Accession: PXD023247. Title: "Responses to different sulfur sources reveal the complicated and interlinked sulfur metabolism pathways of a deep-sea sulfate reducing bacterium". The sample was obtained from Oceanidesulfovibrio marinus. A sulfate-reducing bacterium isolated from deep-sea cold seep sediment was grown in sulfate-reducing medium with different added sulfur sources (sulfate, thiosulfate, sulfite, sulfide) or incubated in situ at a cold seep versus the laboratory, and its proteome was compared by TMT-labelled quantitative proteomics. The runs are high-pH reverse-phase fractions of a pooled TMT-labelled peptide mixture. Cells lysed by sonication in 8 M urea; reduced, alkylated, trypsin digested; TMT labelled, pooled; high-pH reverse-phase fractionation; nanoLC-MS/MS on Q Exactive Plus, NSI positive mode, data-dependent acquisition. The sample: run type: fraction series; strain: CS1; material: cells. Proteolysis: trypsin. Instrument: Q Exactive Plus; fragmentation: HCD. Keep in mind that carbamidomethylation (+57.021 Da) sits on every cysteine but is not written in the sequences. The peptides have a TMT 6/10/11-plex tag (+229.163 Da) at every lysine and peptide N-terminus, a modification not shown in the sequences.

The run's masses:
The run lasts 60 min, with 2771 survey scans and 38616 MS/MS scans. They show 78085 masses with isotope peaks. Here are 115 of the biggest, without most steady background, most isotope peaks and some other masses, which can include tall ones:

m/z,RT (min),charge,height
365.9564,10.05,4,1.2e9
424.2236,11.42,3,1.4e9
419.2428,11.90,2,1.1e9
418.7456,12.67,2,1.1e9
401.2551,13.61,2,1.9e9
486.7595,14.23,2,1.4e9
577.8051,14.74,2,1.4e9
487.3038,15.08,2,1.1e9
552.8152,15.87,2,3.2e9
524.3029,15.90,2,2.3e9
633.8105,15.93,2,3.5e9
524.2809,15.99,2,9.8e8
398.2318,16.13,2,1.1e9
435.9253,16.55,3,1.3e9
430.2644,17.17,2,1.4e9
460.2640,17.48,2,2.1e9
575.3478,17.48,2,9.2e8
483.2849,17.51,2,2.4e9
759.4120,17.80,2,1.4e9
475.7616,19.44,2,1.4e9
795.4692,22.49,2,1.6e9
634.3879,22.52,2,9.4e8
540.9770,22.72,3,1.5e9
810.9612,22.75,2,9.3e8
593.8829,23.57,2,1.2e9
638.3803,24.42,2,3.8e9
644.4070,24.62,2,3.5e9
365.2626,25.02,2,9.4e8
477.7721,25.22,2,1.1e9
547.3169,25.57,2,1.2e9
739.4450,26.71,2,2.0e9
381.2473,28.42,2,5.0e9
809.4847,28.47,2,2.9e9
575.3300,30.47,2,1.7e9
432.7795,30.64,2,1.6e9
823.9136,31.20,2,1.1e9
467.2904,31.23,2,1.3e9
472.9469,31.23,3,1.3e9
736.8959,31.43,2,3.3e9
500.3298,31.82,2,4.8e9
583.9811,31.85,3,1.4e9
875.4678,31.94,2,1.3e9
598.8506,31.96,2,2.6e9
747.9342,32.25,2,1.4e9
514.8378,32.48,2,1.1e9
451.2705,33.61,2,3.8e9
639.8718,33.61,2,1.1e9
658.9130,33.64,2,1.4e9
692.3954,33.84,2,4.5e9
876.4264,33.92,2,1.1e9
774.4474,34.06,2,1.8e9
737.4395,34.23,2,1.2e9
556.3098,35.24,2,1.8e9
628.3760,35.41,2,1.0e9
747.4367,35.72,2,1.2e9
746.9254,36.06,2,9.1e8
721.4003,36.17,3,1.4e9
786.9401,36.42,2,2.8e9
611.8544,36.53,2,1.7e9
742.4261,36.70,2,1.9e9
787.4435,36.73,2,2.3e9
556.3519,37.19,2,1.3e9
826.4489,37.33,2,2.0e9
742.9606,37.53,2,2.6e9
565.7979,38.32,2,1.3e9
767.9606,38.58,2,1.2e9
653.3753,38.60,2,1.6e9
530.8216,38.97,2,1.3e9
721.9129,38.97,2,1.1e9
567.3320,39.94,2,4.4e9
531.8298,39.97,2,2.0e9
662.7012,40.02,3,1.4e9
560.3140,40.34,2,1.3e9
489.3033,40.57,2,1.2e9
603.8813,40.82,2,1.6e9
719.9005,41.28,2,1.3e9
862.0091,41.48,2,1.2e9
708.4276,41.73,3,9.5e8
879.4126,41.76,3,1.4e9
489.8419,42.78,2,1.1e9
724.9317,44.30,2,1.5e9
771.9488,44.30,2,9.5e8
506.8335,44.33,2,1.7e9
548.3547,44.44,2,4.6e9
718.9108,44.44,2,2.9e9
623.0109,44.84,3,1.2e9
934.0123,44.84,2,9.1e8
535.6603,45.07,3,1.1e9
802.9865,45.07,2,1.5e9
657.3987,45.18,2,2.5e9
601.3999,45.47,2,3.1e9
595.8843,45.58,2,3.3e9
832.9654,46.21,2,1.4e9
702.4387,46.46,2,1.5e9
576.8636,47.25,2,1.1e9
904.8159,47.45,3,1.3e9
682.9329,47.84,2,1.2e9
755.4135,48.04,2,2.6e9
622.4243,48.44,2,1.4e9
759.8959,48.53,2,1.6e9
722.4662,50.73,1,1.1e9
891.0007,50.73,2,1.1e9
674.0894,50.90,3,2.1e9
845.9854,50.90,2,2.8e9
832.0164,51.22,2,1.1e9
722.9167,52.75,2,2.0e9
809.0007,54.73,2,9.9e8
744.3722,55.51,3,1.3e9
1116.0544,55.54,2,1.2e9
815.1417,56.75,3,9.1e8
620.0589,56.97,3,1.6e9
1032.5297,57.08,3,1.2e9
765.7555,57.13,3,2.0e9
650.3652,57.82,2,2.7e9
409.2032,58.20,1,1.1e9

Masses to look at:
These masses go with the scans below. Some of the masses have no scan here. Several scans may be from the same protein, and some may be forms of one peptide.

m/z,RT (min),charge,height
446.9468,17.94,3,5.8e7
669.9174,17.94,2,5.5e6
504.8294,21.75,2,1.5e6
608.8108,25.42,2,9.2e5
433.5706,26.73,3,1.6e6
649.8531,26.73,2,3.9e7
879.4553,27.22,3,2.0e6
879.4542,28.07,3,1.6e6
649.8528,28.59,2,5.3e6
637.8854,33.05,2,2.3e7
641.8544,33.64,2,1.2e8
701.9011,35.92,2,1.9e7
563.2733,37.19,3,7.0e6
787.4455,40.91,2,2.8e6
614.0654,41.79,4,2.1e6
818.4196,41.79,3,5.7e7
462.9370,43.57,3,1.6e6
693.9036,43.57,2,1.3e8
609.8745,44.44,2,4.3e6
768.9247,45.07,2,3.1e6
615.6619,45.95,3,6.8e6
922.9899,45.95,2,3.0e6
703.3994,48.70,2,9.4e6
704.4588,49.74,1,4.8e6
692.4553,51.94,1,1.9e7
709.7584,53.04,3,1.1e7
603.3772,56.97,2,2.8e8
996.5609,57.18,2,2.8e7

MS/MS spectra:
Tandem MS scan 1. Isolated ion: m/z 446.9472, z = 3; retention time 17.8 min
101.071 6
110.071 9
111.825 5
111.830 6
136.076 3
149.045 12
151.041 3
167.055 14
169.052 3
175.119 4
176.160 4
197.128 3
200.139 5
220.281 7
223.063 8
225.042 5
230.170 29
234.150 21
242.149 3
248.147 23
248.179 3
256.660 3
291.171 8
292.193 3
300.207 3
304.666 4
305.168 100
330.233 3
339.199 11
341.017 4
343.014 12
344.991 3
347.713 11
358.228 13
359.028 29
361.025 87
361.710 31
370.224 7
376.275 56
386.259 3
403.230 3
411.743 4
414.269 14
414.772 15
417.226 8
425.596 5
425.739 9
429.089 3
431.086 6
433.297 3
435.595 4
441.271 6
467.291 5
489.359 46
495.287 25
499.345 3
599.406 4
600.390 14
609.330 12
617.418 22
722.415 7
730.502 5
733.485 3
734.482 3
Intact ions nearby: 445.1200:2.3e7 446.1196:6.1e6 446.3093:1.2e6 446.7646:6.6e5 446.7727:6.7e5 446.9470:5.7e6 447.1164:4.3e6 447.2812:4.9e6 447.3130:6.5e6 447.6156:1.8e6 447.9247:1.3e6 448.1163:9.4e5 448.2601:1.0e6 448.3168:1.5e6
Peptide: QHNLQIK (high)
Identified fragments: 101.07: imm Q, 110.07: imm H, 230.17: intact tag, 242.15: internal LQ, 248.15: b2^2+, 305.17: b3^2+, 330.23: a1, 358.23: b1, 361.71: b4^2+, 376.28: y1, 417.23: b5-NH3^2+, 425.74: b5^2+, 441.27: prec-NH3^3+, 467.29: a2, 489.36: y2, 495.29: b2, 599.41: y3-H2O, 600.39: y3-NH3, 609.33: b3, 617.42: y3, 722.42: b4, 730.50: y4

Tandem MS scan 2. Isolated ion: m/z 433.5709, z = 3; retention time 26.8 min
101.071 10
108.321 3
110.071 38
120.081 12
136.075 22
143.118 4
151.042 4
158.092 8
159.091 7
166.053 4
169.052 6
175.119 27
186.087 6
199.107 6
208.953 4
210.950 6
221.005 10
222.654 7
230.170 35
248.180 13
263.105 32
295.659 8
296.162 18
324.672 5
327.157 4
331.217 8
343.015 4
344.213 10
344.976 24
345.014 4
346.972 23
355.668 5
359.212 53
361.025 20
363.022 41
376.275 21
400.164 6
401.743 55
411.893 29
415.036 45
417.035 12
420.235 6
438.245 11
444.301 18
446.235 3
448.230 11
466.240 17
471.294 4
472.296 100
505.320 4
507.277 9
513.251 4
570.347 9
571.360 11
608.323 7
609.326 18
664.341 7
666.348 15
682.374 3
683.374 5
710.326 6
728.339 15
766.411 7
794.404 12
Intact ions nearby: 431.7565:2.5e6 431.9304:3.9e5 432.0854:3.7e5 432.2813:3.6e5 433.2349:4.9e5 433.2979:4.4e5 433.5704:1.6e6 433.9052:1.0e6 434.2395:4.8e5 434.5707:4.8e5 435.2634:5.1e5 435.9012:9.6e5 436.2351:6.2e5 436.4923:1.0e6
Peptide: EIVGGTLHPM[Oxidation] (high)
Identified fragments: 110.07: imm H, 166.05: y1, 199.11: y2-CH4SO, 230.17: intact tag, 263.11: y2, 327.16: y6-H2O^2+, 331.22: a1, 355.67: y7-H2O^2+, 359.21: b1, 400.16: y3, 444.30: a2, 472.30: b2, 513.25: y4, 571.36: b3, 664.34: y7-CH4SO, 710.33: y7-H2O, 728.34: y7

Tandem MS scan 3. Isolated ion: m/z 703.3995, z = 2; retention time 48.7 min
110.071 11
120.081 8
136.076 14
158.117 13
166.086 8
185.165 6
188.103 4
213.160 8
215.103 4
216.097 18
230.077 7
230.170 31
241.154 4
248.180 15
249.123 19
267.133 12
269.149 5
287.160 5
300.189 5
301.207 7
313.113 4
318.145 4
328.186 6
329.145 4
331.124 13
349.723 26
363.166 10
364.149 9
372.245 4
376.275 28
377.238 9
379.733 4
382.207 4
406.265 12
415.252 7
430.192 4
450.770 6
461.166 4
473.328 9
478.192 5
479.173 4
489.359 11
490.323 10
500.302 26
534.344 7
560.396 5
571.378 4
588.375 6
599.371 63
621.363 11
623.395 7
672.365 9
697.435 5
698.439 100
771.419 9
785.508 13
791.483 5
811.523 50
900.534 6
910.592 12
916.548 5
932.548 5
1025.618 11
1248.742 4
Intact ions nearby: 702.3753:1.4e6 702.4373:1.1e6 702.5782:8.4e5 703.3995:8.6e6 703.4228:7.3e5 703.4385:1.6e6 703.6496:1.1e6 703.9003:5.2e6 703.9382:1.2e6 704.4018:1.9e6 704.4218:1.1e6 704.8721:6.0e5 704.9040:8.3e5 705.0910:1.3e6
Peptide: AAGAVVIVDNTF (high)
Identified fragments: 120.08: imm F, 166.09: y1, 185.17: internal VI-CO, 188.10: internal NT-CO, 213.16: internal VI, 215.10: internal VD, 216.10: internal NT, 230.08: internal DN, 230.17: intact tag, 249.12: y2-H2O, 267.13: y2, 301.21: b1, 313.11: internal DNT-H2O, 328.19: internal IVD, 329.15: internal VDN, 331.12: internal DNT, 363.17: y3-H2O, 364.15: y3-NH3, 372.25: b2, 430.19: internal VDNT, 478.19: y4-H2O, 479.17: y4-NH3, 500.30: b4, 571.38: a5, 599.37: b5, 698.44: b6, 811.52: b7, 910.59: b8, 1025.62: b9

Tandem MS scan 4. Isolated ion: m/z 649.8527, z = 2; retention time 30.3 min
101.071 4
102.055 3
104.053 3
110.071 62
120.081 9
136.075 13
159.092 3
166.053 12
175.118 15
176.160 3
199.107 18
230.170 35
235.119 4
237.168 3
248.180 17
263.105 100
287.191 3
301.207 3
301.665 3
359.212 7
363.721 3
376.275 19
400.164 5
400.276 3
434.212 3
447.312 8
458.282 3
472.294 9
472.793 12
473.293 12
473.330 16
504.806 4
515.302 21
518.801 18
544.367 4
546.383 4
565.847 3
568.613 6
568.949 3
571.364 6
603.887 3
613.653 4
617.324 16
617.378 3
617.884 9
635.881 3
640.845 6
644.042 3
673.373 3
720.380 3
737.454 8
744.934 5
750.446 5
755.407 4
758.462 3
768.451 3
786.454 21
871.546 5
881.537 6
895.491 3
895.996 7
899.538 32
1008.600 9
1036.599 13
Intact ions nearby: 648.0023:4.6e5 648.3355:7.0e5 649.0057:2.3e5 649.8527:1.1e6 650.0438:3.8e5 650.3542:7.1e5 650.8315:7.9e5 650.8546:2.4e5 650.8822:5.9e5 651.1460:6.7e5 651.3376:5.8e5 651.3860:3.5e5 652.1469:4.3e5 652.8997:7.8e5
Same neutral mass as scan 2, in a different charge state, but 4 min later. The peaks in common include scan 2's b1, b2, b3, y1, y2 and y3.
Peptide: EIVGGTLHPM[Oxidation] (high)
Identified fragments: 102.06: imm E, 104.05: imm M, 110.07: imm H, 166.05: y1, 199.11: y2-CH4SO, 230.17: intact tag, 235.12: internal HP, 263.11: y2, 359.21: b1, 400.16: y3, 472.29: b2, 518.80: b8^2+, 571.36: b3, 640.85: prec-H2O^2+, 758.46: a6, 768.45: b6-H2O, 786.45: b6, 871.55: a7, 899.54: b7, 1008.60: a8, 1036.60: b8

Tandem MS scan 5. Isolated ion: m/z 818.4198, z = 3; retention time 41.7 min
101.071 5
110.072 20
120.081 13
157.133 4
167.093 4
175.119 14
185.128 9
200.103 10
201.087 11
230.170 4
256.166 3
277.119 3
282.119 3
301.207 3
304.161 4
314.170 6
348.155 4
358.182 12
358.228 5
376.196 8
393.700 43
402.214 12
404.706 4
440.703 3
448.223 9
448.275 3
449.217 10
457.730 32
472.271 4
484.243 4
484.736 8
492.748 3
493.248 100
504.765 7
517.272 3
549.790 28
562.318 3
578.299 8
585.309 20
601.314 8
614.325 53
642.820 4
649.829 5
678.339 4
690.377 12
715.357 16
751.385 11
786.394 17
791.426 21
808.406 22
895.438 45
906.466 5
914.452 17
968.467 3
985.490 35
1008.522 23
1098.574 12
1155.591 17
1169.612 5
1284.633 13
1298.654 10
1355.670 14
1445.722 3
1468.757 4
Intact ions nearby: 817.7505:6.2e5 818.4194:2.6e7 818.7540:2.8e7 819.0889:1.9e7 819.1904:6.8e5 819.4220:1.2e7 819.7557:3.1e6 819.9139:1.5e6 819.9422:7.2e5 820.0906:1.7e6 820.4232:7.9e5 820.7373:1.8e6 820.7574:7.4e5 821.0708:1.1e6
Peptide: QNENAQALAEFLSGHPNVER (high)
Identified fragments: 101.07: imm Q, 110.07: imm H, 120.08: imm F, 157.13: internal AL-CO, 175.12: y1, 185.13: internal AL, 200.10: internal AQ, 201.09: internal AE, 230.17: intact tag, 256.17: internal ALA, 277.12: internal EF, 282.12: internal SGH, 304.16: y2, 314.17: internal LAE, 348.16: internal AEF, 358.23: b1, 376.20: y6^2+, 404.71: y7^2+, 448.22: y8^2+, 472.27: b2, 504.77: y9^2+, 517.27: y4, 578.30: y10^2+, 601.31: b3, 614.33: y5, 642.82: y11^2+, 678.34: y12^2+, 715.36: b4, 751.39: y6, 786.39: b5, 808.41: y7, 895.44: y8, 914.45: b6, 968.47: b7-NH3, 985.49: b7, 1008.52: y9, 1098.57: b8, 1155.59: y10, 1169.61: b9, 1284.63: y11, 1298.65: b10, 1355.67: y12, 1445.72: b11, 1468.76: y13

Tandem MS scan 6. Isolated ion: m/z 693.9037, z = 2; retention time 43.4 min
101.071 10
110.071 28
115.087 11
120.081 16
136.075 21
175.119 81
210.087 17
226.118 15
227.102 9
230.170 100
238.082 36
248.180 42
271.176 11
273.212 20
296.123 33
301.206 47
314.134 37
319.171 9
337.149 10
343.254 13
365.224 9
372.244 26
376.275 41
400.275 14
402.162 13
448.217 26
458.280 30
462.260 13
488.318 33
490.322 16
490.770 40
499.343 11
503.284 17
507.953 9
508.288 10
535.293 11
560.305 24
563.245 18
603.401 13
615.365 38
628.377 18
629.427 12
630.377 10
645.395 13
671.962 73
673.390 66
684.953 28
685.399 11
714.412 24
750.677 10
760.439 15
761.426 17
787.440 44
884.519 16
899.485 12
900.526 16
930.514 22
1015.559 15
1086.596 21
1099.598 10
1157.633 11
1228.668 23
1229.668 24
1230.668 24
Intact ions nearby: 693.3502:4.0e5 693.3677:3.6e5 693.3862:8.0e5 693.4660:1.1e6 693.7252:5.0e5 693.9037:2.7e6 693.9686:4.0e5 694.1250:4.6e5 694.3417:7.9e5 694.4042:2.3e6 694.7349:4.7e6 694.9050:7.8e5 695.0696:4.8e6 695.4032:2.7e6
Peptide: AAMGIPESLIR (high)
Identified fragments: 175.12: y1, 230.17: intact tag, 271.18: y2-NH3, 273.21: a1, 296.12: internal PES-H2O, 301.21: b1, 314.13: internal PES, 372.24: b2, 488.32: y4, 503.28: b3, 508.29: y9^2+, 535.29: y10-NH3^2+, 560.31: b4, 645.40: a5, 673.39: b5, 714.41: y6, 884.52: y8, 899.49: b7, 1015.56: y9, 1086.60: y10, 1099.60: b9
Probably co-isolated: ITGNPQTGALLGAQIVGSR, 3+, precursor 694.74. Ions: 319.17: y3, 615.37: b4, 787.44: y8, 900.53: y9

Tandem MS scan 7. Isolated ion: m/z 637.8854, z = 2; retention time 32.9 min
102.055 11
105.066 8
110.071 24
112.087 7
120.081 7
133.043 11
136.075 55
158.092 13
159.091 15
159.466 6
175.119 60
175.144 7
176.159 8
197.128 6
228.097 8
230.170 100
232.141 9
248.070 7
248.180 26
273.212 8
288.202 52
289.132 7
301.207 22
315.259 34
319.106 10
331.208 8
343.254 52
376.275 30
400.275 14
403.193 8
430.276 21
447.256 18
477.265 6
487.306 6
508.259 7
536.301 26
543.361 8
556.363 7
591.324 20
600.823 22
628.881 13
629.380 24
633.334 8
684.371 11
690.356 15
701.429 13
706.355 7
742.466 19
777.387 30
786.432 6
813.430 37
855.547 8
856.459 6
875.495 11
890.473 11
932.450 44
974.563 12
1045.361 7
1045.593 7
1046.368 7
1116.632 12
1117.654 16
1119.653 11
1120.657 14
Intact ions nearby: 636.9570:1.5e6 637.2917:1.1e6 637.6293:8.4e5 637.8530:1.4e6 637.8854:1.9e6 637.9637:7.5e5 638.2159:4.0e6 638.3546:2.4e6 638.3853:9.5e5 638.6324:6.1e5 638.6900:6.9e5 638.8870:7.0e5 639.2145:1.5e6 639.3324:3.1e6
Peptide: AVSAALLTGSR (high)
Identified fragments: 112.09: imm R-NH3, 158.09: y1-NH3, 175.12: y1, 230.17: intact tag, 273.21: a1, 301.21: b1, 400.28: b2, 403.19: y4-NH3, 487.31: b3, 628.88: prec-H2O^2+, 629.38: b5, 742.47: b6, 855.55: b7, 875.50: y9, 974.56: y10

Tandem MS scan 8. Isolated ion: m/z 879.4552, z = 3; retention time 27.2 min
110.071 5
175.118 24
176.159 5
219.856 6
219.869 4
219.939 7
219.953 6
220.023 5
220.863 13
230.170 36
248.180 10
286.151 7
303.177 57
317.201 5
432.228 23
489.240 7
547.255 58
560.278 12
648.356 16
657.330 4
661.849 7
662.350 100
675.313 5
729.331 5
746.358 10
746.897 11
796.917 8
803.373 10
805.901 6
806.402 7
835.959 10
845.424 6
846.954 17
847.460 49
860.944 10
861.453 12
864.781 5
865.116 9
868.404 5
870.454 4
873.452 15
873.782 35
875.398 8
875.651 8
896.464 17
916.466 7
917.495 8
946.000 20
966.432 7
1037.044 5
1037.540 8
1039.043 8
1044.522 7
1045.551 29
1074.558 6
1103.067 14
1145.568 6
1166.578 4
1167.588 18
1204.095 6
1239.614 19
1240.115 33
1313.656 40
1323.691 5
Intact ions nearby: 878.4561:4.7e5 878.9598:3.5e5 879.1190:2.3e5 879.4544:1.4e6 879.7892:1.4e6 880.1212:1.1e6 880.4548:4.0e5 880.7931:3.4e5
Peptide: SN[Deamidated]DQQYKPATQAVWAGEQR (high)
Identified fragments: 175.12: y1, 230.17: intact tag, 286.15: y2-NH3, 303.18: y2, 317.20: b1, 432.23: b2, 489.24: y4, 547.26: b3, 560.28: y5, 657.33: y12^2+, 662.35: b7^2+, 675.31: b4, 729.33: y6-NH3, 746.36: y6, 796.92: b10^2+, 803.37: b5, 835.96: y13^2+, 845.42: y7, 860.94: b11^2+, 861.45: b11^2+ M+1, 873.45: prec-H2O^3+, 873.78: prec-NH3^3+, 896.46: b12^2+, 916.47: y8, 917.50: y14^2+, 946.00: b13^2+, 966.43: b6, 1037.04: y16-NH3^2+, 1037.54: y16-NH3^2+ M+1, 1039.04: b14^2+, 1044.52: y9, 1045.55: y16^2+, 1074.56: b15^2+, 1103.07: b16^2+, 1145.57: y10, 1167.59: b17^2+, 1313.66: y12, 1323.69: b7

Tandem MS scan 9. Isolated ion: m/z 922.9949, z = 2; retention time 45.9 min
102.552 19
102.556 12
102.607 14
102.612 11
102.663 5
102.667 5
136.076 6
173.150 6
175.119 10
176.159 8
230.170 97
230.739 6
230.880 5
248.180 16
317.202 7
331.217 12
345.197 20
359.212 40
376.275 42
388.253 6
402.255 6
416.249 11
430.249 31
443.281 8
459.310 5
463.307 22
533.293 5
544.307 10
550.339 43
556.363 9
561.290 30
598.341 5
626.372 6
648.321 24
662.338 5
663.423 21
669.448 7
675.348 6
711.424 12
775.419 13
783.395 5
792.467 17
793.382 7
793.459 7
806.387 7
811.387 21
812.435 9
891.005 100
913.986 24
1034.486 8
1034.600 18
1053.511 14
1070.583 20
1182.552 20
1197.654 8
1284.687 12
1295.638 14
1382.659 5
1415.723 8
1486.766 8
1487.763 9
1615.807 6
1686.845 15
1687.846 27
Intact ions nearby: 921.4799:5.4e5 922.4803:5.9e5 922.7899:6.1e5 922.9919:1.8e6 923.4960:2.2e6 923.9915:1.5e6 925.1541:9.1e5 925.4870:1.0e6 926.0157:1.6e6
Peptide: EAMSYIEEISSK (high)
Identified fragments: 136.08: imm Y, 230.17: intact tag, 331.22: a1, 359.21: b1, 376.28: y1, 402.26: a2, 430.25: b2, 463.31: y2, 533.29: a3, 550.34: y3, 561.29: b3, 648.32: b4, 663.42: y4, 783.40: a5, 792.47: y5, 793.38: b5-H2O, 811.39: b5, 913.99: prec-H2O^2+, 1034.60: y7, 1053.51: b7, 1182.55: b8, 1197.65: y8, 1284.69: y9, 1295.64: b9, 1382.66: b10, 1415.72: y10, 1486.77: y11, 1487.76: y11 M+1

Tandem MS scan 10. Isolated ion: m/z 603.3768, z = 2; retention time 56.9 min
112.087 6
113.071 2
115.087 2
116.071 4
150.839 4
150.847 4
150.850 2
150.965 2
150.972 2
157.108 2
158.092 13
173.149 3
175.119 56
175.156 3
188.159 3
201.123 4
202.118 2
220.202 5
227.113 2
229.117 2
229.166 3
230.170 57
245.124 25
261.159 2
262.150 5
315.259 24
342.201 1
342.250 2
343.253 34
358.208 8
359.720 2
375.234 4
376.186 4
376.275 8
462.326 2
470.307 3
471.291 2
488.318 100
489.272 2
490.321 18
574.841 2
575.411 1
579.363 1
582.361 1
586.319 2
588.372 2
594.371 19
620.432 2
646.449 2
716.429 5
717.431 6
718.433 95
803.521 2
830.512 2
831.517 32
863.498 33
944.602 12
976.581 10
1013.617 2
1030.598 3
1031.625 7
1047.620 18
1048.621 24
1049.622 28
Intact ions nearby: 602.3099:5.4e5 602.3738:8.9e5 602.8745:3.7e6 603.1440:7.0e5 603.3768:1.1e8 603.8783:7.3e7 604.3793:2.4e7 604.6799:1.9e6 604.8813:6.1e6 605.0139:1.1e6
Peptide: IFLDILSR (high)
Identified fragments: 112.09: imm R-NH3, 157.11: y1-H2O, 158.09: y1-NH3, 175.12: y1, 201.12: internal LS, 229.12: internal LD, 230.17: intact tag, 245.12: y2-NH3, 261.16: internal FL, 262.15: y2, 315.26: a1, 342.20: internal LDI, 343.25: b1, 358.21: y3-NH3, 375.23: y3, 376.19: internal FLD, 462.33: a2, 470.31: y4-H2O, 471.29: y4-NH3, 488.32: y4, 489.27: internal FLDI, 490.32: b2, 575.41: a3, 586.32: y5-NH3, 594.37: prec-H2O^2+, 716.43: y6, 718.43: b4, 803.52: a5, 831.52: b5, 863.50: y7, 944.60: b6, 1013.62: b7-H2O, 1031.63: b7

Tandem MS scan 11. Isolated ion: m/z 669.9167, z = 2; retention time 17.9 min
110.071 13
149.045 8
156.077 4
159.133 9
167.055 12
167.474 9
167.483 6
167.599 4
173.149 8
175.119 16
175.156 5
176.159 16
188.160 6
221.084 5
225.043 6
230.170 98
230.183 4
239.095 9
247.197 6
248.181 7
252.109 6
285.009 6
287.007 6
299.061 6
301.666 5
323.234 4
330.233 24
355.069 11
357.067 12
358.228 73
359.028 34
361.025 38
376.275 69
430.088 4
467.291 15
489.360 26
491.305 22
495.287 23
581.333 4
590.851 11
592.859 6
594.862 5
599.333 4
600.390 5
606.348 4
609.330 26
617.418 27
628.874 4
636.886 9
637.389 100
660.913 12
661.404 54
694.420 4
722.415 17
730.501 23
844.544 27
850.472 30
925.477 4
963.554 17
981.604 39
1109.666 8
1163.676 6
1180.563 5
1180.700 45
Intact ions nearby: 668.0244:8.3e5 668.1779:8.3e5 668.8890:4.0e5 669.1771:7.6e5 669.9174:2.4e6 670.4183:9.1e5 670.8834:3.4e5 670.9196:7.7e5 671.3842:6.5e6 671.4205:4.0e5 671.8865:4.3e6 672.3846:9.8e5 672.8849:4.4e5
The same neutral mass as scan 1, in a different charge state and at about the same time. Recurring here: scan 1's b1, b2, b3, b4, y1, y2, y3 and y4.
Peptide: QHNLQIK (high)
Identified fragments: 110.07: imm H, 230.17: intact tag, 252.11: internal HN, 330.23: a1, 358.23: b1, 376.28: y1, 467.29: a2, 489.36: y2, 491.31: y6^2+, 495.29: b2, 581.33: a3, 600.39: y3-NH3, 609.33: b3, 617.42: y3, 660.91: prec-H2O^2+, 661.40: prec-NH3^2+, 694.42: a4, 722.42: b4, 730.50: y4, 844.54: y5, 850.47: b5, 963.55: b6, 981.60: y6

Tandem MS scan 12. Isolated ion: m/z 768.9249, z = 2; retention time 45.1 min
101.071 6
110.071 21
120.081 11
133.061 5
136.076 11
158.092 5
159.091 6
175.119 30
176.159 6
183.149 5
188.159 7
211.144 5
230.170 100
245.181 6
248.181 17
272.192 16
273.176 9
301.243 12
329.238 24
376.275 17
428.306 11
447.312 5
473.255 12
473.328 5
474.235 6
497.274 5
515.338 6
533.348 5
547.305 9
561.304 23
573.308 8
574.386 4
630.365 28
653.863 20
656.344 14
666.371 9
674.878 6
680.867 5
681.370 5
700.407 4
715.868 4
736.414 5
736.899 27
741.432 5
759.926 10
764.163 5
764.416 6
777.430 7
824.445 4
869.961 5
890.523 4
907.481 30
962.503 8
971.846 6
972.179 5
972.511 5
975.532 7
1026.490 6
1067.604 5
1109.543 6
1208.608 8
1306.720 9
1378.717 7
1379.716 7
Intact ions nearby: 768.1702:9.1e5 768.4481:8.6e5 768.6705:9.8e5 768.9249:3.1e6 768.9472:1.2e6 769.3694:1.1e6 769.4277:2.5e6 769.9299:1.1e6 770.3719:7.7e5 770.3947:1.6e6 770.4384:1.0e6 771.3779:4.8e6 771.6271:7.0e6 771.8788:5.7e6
Peptide: VVSN[Deamidated]FICQALR (high)
Identified fragments: 101.07: imm Q, 120.08: imm F, 158.09: y1-NH3, 175.12: y1, 230.17: intact tag, 301.24: a1, 329.24: b1, 428.31: b2, 515.34: b3, 630.37: b4, 777.43: b5, 890.52: b6, 907.48: y7, 1109.54: y9, 1208.61: y10

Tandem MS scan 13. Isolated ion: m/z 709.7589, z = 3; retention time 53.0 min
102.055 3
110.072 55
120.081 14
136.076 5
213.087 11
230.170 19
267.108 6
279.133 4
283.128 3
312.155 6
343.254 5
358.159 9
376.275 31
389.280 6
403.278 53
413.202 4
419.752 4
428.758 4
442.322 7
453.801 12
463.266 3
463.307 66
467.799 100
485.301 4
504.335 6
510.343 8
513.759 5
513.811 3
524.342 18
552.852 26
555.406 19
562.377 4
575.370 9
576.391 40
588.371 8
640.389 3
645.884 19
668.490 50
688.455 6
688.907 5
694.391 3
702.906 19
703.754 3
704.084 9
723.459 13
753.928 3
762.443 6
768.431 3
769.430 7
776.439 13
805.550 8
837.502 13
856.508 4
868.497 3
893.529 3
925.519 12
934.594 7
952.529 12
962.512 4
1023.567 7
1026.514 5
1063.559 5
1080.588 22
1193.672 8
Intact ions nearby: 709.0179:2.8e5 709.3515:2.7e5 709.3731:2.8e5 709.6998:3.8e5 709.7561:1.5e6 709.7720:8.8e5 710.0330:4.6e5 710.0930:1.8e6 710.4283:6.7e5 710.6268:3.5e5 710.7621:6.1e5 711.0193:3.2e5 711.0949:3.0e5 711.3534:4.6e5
Peptide: LVLLHEIGADNFISK (high)
Identified fragments: 102.06: imm E, 110.07: imm H, 120.08: imm F, 230.17: intact tag, 267.11: internal HE, 343.25: b1, 376.28: y1, 403.28: b5^2+, 442.32: b2, 463.31: y2, 467.80: b6^2+, 524.34: b7^2+, 552.85: b8^2+, 555.41: b3, 576.39: y3, 588.37: b9^2+, 645.88: b10^2+, 668.49: b4, 694.39: b11-NH3^2+, 702.91: b11^2+, 703.75: prec-H2O^3+, 704.08: prec-NH3^3+, 723.46: y4, 776.44: b12^2+, 805.55: b5, 837.50: y5, 934.59: b6, 952.53: y6, 1023.57: y7, 1063.56: y8-NH3, 1080.59: y8, 1193.67: y9

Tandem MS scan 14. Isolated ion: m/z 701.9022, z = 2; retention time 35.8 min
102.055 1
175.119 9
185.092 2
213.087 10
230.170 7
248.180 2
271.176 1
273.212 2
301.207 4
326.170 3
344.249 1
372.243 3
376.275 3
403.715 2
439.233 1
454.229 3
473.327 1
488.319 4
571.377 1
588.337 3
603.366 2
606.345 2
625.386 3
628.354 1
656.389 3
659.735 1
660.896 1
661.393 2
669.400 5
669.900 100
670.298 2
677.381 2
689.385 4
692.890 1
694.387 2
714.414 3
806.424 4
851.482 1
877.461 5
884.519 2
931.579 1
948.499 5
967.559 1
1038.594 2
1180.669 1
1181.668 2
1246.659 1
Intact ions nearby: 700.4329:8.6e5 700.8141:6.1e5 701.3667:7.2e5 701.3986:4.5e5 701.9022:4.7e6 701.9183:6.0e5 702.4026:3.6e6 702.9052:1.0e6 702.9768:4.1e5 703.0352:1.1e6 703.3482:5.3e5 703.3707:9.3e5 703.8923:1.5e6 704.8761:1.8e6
Relative to scan 6, this peptide measures about 16.00 Da heavier. Recurring here: that scan's b1, b2, y1, y4, y6 and y8. Shifted by that mass: that scan's b5 to 689.39.
Peptide: AAM[Oxidation]GIPESLIR (high)
Identified fragments: 102.06: imm E, 175.12: y1, 230.17: intact tag, 271.18: y2-NH3, 273.21: a1, 301.21: b1, 344.25: a2, 372.24: b2, 488.32: y4, 625.39: b5-CH4SO, 661.39: a5, 669.90: prec-CH4SO^2+, 689.39: b5, 692.89: prec-H2O^2+, 714.41: y6, 851.48: b7-CH4SO, 884.52: y8, 967.56: y9-CH4SO, 1038.59: y10-CH4SO

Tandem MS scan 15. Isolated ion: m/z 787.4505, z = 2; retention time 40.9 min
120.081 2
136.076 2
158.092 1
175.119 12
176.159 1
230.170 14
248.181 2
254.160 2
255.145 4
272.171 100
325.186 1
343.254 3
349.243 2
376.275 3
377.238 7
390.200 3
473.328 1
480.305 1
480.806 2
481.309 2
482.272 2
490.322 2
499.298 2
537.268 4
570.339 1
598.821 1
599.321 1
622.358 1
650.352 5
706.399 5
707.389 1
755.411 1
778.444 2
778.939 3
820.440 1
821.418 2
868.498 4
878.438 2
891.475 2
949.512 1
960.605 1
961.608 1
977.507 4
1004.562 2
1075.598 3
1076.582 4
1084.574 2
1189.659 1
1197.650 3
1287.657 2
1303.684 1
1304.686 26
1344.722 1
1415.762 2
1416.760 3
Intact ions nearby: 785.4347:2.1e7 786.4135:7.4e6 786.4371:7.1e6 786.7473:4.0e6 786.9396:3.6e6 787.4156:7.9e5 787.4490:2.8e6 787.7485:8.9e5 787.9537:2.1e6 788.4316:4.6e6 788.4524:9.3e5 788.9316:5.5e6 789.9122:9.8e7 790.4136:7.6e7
Peptide: FLTDNAIAPGAVR (high)
Identified fragments: 120.08: imm F, 158.09: y1-NH3, 175.12: y1, 230.17: intact tag, 325.19: internal PGAV, 349.24: a1, 377.24: b1, 482.27: y5-NH3, 490.32: b2, 499.30: y5, 570.34: y6, 706.40: b4, 778.44: prec-H2O^2+, 778.94: prec-NH3^2+, 820.44: b5, 868.50: y9, 891.48: b6, 1004.56: b7, 1075.60: b8, 1084.57: y11, 1197.65: y12

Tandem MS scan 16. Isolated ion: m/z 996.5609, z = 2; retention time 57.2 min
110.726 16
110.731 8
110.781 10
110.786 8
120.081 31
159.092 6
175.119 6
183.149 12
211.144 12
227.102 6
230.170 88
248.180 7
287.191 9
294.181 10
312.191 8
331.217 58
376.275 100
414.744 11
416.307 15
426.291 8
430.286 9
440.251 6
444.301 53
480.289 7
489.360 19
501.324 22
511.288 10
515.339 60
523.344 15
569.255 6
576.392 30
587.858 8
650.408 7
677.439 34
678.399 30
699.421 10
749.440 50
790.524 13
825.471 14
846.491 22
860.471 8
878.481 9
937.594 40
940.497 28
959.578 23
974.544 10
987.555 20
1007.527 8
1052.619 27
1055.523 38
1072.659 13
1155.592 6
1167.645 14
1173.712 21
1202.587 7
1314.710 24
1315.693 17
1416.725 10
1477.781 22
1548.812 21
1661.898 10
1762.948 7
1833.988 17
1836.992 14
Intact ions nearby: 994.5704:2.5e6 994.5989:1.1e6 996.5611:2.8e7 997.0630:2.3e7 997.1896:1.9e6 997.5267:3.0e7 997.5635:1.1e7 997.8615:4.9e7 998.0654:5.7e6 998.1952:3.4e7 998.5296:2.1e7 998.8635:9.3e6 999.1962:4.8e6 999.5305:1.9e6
Peptide: TIAYFDDFLTSLK (high)
Identified fragments: 120.08: imm F, 230.17: intact tag, 331.22: b1, 376.28: y1, 416.31: a2, 426.29: b2-H2O, 444.30: b2, 489.36: y2, 515.34: b3, 576.39: y3, 650.41: a4, 677.44: y4, 678.40: b4, 790.52: y5, 825.47: b5, 937.59: y6, 940.50: b6, 987.56: prec-H2O^2+, 1052.62: y7, 1055.52: b7, 1167.65: y8, 1202.59: b8, 1314.71: y9, 1416.73: b10, 1477.78: y10, 1548.81: y11, 1661.90: y12

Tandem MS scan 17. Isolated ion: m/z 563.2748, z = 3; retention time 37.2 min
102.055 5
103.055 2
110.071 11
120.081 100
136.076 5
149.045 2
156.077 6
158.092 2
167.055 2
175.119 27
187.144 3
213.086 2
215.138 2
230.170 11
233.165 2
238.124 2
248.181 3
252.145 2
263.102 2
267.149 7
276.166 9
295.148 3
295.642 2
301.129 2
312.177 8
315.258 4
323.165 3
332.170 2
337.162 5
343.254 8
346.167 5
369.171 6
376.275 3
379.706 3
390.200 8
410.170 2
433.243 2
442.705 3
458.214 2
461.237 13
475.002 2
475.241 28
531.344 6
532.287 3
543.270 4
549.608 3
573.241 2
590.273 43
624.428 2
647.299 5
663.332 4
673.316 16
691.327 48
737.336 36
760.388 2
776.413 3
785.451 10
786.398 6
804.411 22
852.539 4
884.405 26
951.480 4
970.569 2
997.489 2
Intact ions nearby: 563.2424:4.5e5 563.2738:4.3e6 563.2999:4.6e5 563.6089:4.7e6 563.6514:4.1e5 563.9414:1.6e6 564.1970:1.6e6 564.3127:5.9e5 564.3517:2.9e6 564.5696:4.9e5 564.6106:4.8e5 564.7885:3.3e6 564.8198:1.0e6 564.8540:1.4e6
Peptide: CAETLFFDYHR (high)
Identified fragments: 102.06: imm E, 110.07: imm H, 120.08: imm F, 136.08: imm Y, 158.09: y1-NH3, 175.12: y1, 187.14: internal TL-CO, 215.14: internal TL, 230.17: intact tag, 238.12: y3^2+, 263.10: internal FD, 295.15: y2-NH3, 301.13: internal YH, 312.18: y2, 369.17: y5^2+, 390.20: b1, 410.17: internal FFD, 433.24: a2, 442.71: y6^2+, 458.21: y3-NH3, 461.24: b2, 475.24: y3, 573.24: y4-NH3, 663.33: a4, 673.32: b4-H2O, 691.33: b4, 737.34: y5, 776.41: a5, 786.40: b5-H2O, 804.41: b5, 884.41: y6, 951.48: b6, 997.49: y7

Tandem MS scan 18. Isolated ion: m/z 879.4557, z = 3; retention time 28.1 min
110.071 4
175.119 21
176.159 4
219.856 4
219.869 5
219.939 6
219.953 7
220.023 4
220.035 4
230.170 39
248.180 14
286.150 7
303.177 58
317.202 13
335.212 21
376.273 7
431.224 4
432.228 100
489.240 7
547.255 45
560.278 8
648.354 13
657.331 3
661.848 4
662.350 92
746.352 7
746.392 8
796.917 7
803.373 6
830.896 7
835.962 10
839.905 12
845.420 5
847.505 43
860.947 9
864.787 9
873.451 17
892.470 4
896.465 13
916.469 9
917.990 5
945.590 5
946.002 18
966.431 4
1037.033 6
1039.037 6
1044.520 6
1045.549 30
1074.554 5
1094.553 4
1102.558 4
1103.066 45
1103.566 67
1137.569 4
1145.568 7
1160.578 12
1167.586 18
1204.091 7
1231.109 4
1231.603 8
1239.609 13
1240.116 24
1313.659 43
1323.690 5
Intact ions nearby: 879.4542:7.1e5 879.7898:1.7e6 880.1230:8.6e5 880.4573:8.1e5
The same precursor as scan 8. Shared peaks include scan 8's y7, y8, y9, y10, y12, y12^2+, y13^2+ and y16^2+.
Peptide: SN[Deamidated]DQQYKPATQAVWAGEQR (high)
Identified fragments: 175.12: y1, 230.17: intact tag, 286.15: y2-NH3, 303.18: y2, 317.20: b1, 432.23: b2, 489.24: y4, 547.26: b3, 560.28: y5, 657.33: y12^2+, 662.35: b7^2+, 746.35: y6, 746.39: b9^2+, 796.92: b10^2+, 803.37: b5, 835.96: y13^2+, 845.42: y7, 860.95: b11^2+, 873.45: prec-H2O^3+, 896.47: b12^2+, 916.47: y8, 946.00: b13^2+, 966.43: b6, 1037.03: y16-NH3^2+, 1039.04: b14^2+, 1044.52: y9, 1045.55: y16^2+, 1074.55: b15^2+, 1094.55: b16-NH3^2+, 1103.07: b16^2+, 1103.57: b16^2+ M+1, 1145.57: y10, 1160.58: y18^2+, 1167.59: b17^2+, 1313.66: y12, 1323.69: b7

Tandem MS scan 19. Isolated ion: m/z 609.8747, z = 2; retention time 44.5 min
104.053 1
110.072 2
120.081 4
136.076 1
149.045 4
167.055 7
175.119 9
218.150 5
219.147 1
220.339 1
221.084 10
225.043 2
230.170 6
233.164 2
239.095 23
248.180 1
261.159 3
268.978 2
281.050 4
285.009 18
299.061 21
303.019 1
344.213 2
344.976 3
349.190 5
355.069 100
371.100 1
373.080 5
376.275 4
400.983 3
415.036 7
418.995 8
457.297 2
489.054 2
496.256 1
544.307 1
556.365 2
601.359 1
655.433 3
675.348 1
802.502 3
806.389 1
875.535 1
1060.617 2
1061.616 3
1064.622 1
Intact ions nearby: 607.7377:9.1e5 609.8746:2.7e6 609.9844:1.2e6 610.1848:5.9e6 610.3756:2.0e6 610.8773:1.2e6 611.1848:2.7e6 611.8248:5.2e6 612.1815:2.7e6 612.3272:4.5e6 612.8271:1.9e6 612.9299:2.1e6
Peptide: NIVVFIER (fairly high)
Identified fragments: 120.08: imm F, 175.12: y1, 230.17: intact tag, 344.21: b1, 457.30: b2, 556.37: b3, 601.36: prec-NH3^2+, 655.43: b4, 802.50: b5, 875.54: y7

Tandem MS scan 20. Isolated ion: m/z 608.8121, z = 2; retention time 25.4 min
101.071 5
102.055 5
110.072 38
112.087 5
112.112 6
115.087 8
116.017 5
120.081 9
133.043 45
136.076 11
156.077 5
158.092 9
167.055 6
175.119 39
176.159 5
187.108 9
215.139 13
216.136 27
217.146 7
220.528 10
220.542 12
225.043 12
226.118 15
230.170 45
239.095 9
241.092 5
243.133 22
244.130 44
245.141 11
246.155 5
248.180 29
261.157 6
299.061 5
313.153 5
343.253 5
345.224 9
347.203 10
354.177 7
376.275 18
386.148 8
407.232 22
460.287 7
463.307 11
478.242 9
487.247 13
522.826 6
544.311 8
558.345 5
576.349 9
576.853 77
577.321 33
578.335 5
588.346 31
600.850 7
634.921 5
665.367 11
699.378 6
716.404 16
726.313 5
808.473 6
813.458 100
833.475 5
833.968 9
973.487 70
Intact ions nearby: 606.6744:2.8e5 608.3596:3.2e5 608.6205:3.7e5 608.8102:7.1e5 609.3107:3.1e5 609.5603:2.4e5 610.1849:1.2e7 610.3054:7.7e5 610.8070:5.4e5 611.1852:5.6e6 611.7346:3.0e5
Peptide: no confident match

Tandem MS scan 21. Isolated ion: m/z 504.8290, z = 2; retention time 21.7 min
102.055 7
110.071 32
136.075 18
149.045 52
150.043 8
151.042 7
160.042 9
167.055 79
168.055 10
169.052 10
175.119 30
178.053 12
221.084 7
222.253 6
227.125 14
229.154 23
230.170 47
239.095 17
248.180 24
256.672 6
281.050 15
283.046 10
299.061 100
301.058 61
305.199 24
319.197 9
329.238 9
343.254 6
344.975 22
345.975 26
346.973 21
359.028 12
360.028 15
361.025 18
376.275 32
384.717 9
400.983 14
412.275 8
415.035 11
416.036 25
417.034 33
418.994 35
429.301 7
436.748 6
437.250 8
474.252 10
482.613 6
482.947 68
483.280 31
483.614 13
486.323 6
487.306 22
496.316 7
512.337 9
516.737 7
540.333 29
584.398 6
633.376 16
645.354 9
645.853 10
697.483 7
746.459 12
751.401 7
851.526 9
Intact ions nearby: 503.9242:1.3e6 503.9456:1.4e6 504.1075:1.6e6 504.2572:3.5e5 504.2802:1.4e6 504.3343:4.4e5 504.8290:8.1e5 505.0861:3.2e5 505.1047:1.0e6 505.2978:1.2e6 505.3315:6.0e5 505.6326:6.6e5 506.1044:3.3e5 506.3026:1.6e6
Peptide: IVAAIHR (low)
Identified fragments: 110.07: imm H, 175.12: y1, 230.17: intact tag, 343.25: b1, 496.32: prec-NH3^2+, 584.40: b4, 697.48: b5

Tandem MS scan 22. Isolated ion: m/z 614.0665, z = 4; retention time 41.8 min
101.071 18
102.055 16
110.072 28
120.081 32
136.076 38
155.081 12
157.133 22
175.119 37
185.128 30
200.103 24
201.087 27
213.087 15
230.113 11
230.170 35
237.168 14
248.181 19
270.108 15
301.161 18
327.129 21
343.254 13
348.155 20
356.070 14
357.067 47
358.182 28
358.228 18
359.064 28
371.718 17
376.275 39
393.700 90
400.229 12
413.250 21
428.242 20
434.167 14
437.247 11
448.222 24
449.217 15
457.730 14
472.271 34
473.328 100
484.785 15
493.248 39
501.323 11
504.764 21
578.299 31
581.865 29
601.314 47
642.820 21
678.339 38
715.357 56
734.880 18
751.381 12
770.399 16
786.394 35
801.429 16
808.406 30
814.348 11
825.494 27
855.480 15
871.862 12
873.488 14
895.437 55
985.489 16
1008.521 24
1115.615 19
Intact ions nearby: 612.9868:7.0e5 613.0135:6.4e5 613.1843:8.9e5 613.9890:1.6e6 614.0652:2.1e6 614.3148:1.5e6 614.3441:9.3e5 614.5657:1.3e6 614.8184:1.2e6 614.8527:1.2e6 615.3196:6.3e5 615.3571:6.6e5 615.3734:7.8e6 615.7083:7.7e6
The same neutral mass as scan 5, in a different charge state and at about the same time. Recurring here: that scan's y7, y8, y8^2+, y9, y9^2+, y10^2+, y11^2+ and y12^2+.
Peptide: QNENAQALAEFLSGHPNVER (high)
Identified fragments: 101.07: imm Q, 102.06: imm E, 110.07: imm H, 120.08: imm F, 175.12: y1, 230.17: intact tag, 348.16: internal AEF, 358.23: b1, 448.22: y8^2+, 472.27: b2, 504.76: y9^2+, 578.30: y10^2+, 601.31: b3, 642.82: y11^2+, 678.34: y12^2+, 715.36: b4, 734.88: y13^2+, 751.38: y6, 770.40: y14^2+, 786.39: b5, 808.41: y7, 895.44: y8, 985.49: b7, 1008.52: y9

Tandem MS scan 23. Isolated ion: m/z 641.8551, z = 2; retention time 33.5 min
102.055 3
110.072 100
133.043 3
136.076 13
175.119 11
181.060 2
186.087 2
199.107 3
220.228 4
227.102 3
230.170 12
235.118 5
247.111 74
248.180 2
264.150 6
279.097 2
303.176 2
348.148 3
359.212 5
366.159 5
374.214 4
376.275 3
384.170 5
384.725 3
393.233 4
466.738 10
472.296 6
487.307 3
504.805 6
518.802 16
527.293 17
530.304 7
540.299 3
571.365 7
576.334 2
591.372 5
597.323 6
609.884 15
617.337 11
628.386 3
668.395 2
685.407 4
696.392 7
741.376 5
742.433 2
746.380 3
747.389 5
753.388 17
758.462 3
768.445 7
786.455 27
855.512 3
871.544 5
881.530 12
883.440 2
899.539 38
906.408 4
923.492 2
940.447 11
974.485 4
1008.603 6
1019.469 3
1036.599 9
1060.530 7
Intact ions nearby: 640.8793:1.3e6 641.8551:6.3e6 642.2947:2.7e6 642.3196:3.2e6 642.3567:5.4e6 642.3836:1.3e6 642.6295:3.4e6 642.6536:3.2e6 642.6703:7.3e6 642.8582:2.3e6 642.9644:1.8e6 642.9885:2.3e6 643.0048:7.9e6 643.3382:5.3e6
Relative to scan 4, the neutral mass is about 16.00 Da lighter. The peaks in common include that scan's b1, b2, b3, b6, b7, b8 and b8^2+. Moved by the same mass: scan 4's y2 to 247.11, y3 to 384.17.
Peptide: EIVGGTLHPM (high)
Identified fragments: 102.06: imm E, 110.07: imm H, 230.17: intact tag, 235.12: internal HP, 247.11: y2, 359.21: b1, 366.16: y3-H2O, 384.17: y3, 472.30: b2, 518.80: b8^2+, 571.37: b3, 628.39: b4, 685.41: b5, 758.46: a6, 768.45: b6-H2O, 786.46: b6, 871.54: a7, 881.53: b7-H2O, 899.54: b7, 1008.60: a8, 1036.60: b8

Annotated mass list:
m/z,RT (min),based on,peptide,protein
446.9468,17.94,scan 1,QHNLQIK,UDP-glucuronate decarboxylase (A0A6P1ZI53)
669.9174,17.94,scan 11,QHNLQIK,UDP-glucuronate decarboxylase (A0A6P1ZI53)
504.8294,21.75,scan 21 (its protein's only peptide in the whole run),IVAAIHR (uncertain),"OmpA family protein (A0A6P1ZCR1), if the peptide is right (rests on one peptide)"
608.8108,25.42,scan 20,unassigned,-
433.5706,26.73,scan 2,EIVGGTLHPM[Oxidation],Cystathionine gamma-synthase family protein (A0ABX6NDU8)
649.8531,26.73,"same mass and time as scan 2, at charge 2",EIVGGTLHPM[Oxidation],Cystathionine gamma-synthase family protein (A0ABX6NDU8)
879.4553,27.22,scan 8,SN[Deamidated]DQQYKPATQAVWAGEQR,Cystathionine gamma-synthase family protein (A0ABX6NDU8)
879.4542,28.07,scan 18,SN[Deamidated]DQQYKPATQAVWAGEQR,Cystathionine gamma-synthase family protein (A0ABX6NDU8)
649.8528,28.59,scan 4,EIVGGTLHPM[Oxidation],Cystathionine gamma-synthase family protein (A0ABX6NDU8)
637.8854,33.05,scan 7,AVSAALLTGSR,Cobalamin biosynthesis protein CbiG (A0A6P1ZE18)
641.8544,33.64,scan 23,EIVGGTLHPM,Cystathionine gamma-synthase family protein (A0ABX6NDU8)
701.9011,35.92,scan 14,AAM[Oxidation]GIPESLIR,Cystathionine gamma-synthase family protein (A0ABX6NDU8)
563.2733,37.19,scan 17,CAETLFFDYHR,UDP-glucuronate decarboxylase (A0A6P1ZI53)
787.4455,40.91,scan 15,FLTDNAIAPGAVR,Cobalamin biosynthesis protein CbiG (A0A6P1ZE18)
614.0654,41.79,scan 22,QNENAQALAEFLSGHPNVER,Cystathionine gamma-synthase family protein (A0ABX6NDU8)
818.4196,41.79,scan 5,QNENAQALAEFLSGHPNVER,Cystathionine gamma-synthase family protein (A0ABX6NDU8)
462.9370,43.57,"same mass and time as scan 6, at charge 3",AAMGIPESLIR,Cystathionine gamma-synthase family protein (A0ABX6NDU8)
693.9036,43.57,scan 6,AAMGIPESLIR,Cystathionine gamma-synthase family protein (A0ABX6NDU8)
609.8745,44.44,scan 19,NIVVFIER,Histidine kinase (A0A6P1ZKP8)
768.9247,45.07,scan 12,VVSN[Deamidated]FICQALR,UDP-glucuronate decarboxylase (A0A6P1ZI53)
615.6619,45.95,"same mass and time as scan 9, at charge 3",EAMSYIEEISSK,Histidine kinase (A0A6P1ZKP8)
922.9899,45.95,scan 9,EAMSYIEEISSK,Histidine kinase (A0A6P1ZKP8)
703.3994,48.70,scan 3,AAGAVVIVDNTF,Cystathionine gamma-synthase family protein (A0ABX6NDU8)
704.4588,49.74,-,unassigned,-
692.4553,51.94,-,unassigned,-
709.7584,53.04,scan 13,LVLLHEIGADNFISK,Histidine kinase (A0A6P1ZKP8)
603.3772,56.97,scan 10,IFLDILSR,grpE
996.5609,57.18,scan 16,TIAYFDDFLTSLK,UDP-glucuronate decarboxylase (A0A6P1ZI53)

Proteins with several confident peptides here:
- Scans 1, 11, 12, 16 and 17: 4 peptides of UDP-glucuronate decarboxylase (DQK91_06120, A0A6P1ZI53). These scans cover residues 153-170, 189-199 and 305-317 of its 336 residues.
- Scans 2, 3, 4, 5, 6, 8, 14, 18, 22 and 23: 5 peptides of Cystathionine gamma-synthase family protein (E8L03_07280, A0ABX6NDU8). These scans cover residues 2-20, 177-188, 238-247, 266-285 and 363-373 of its 393 residues.
- Scans 7 and 15: 2 peptides of Cobalamin biosynthesis protein CbiG (DQK91_13925, A0A6P1ZE18). These scans cover residues 177-187 and 266-278 of its 364 residues.
- Scans 9, 13 and 19: 3 peptides of Histidine kinase (DQK91_03075, A0A6P1ZKP8). These scans cover residues 78-85, 120-134 and 290-301 of its 449 residues.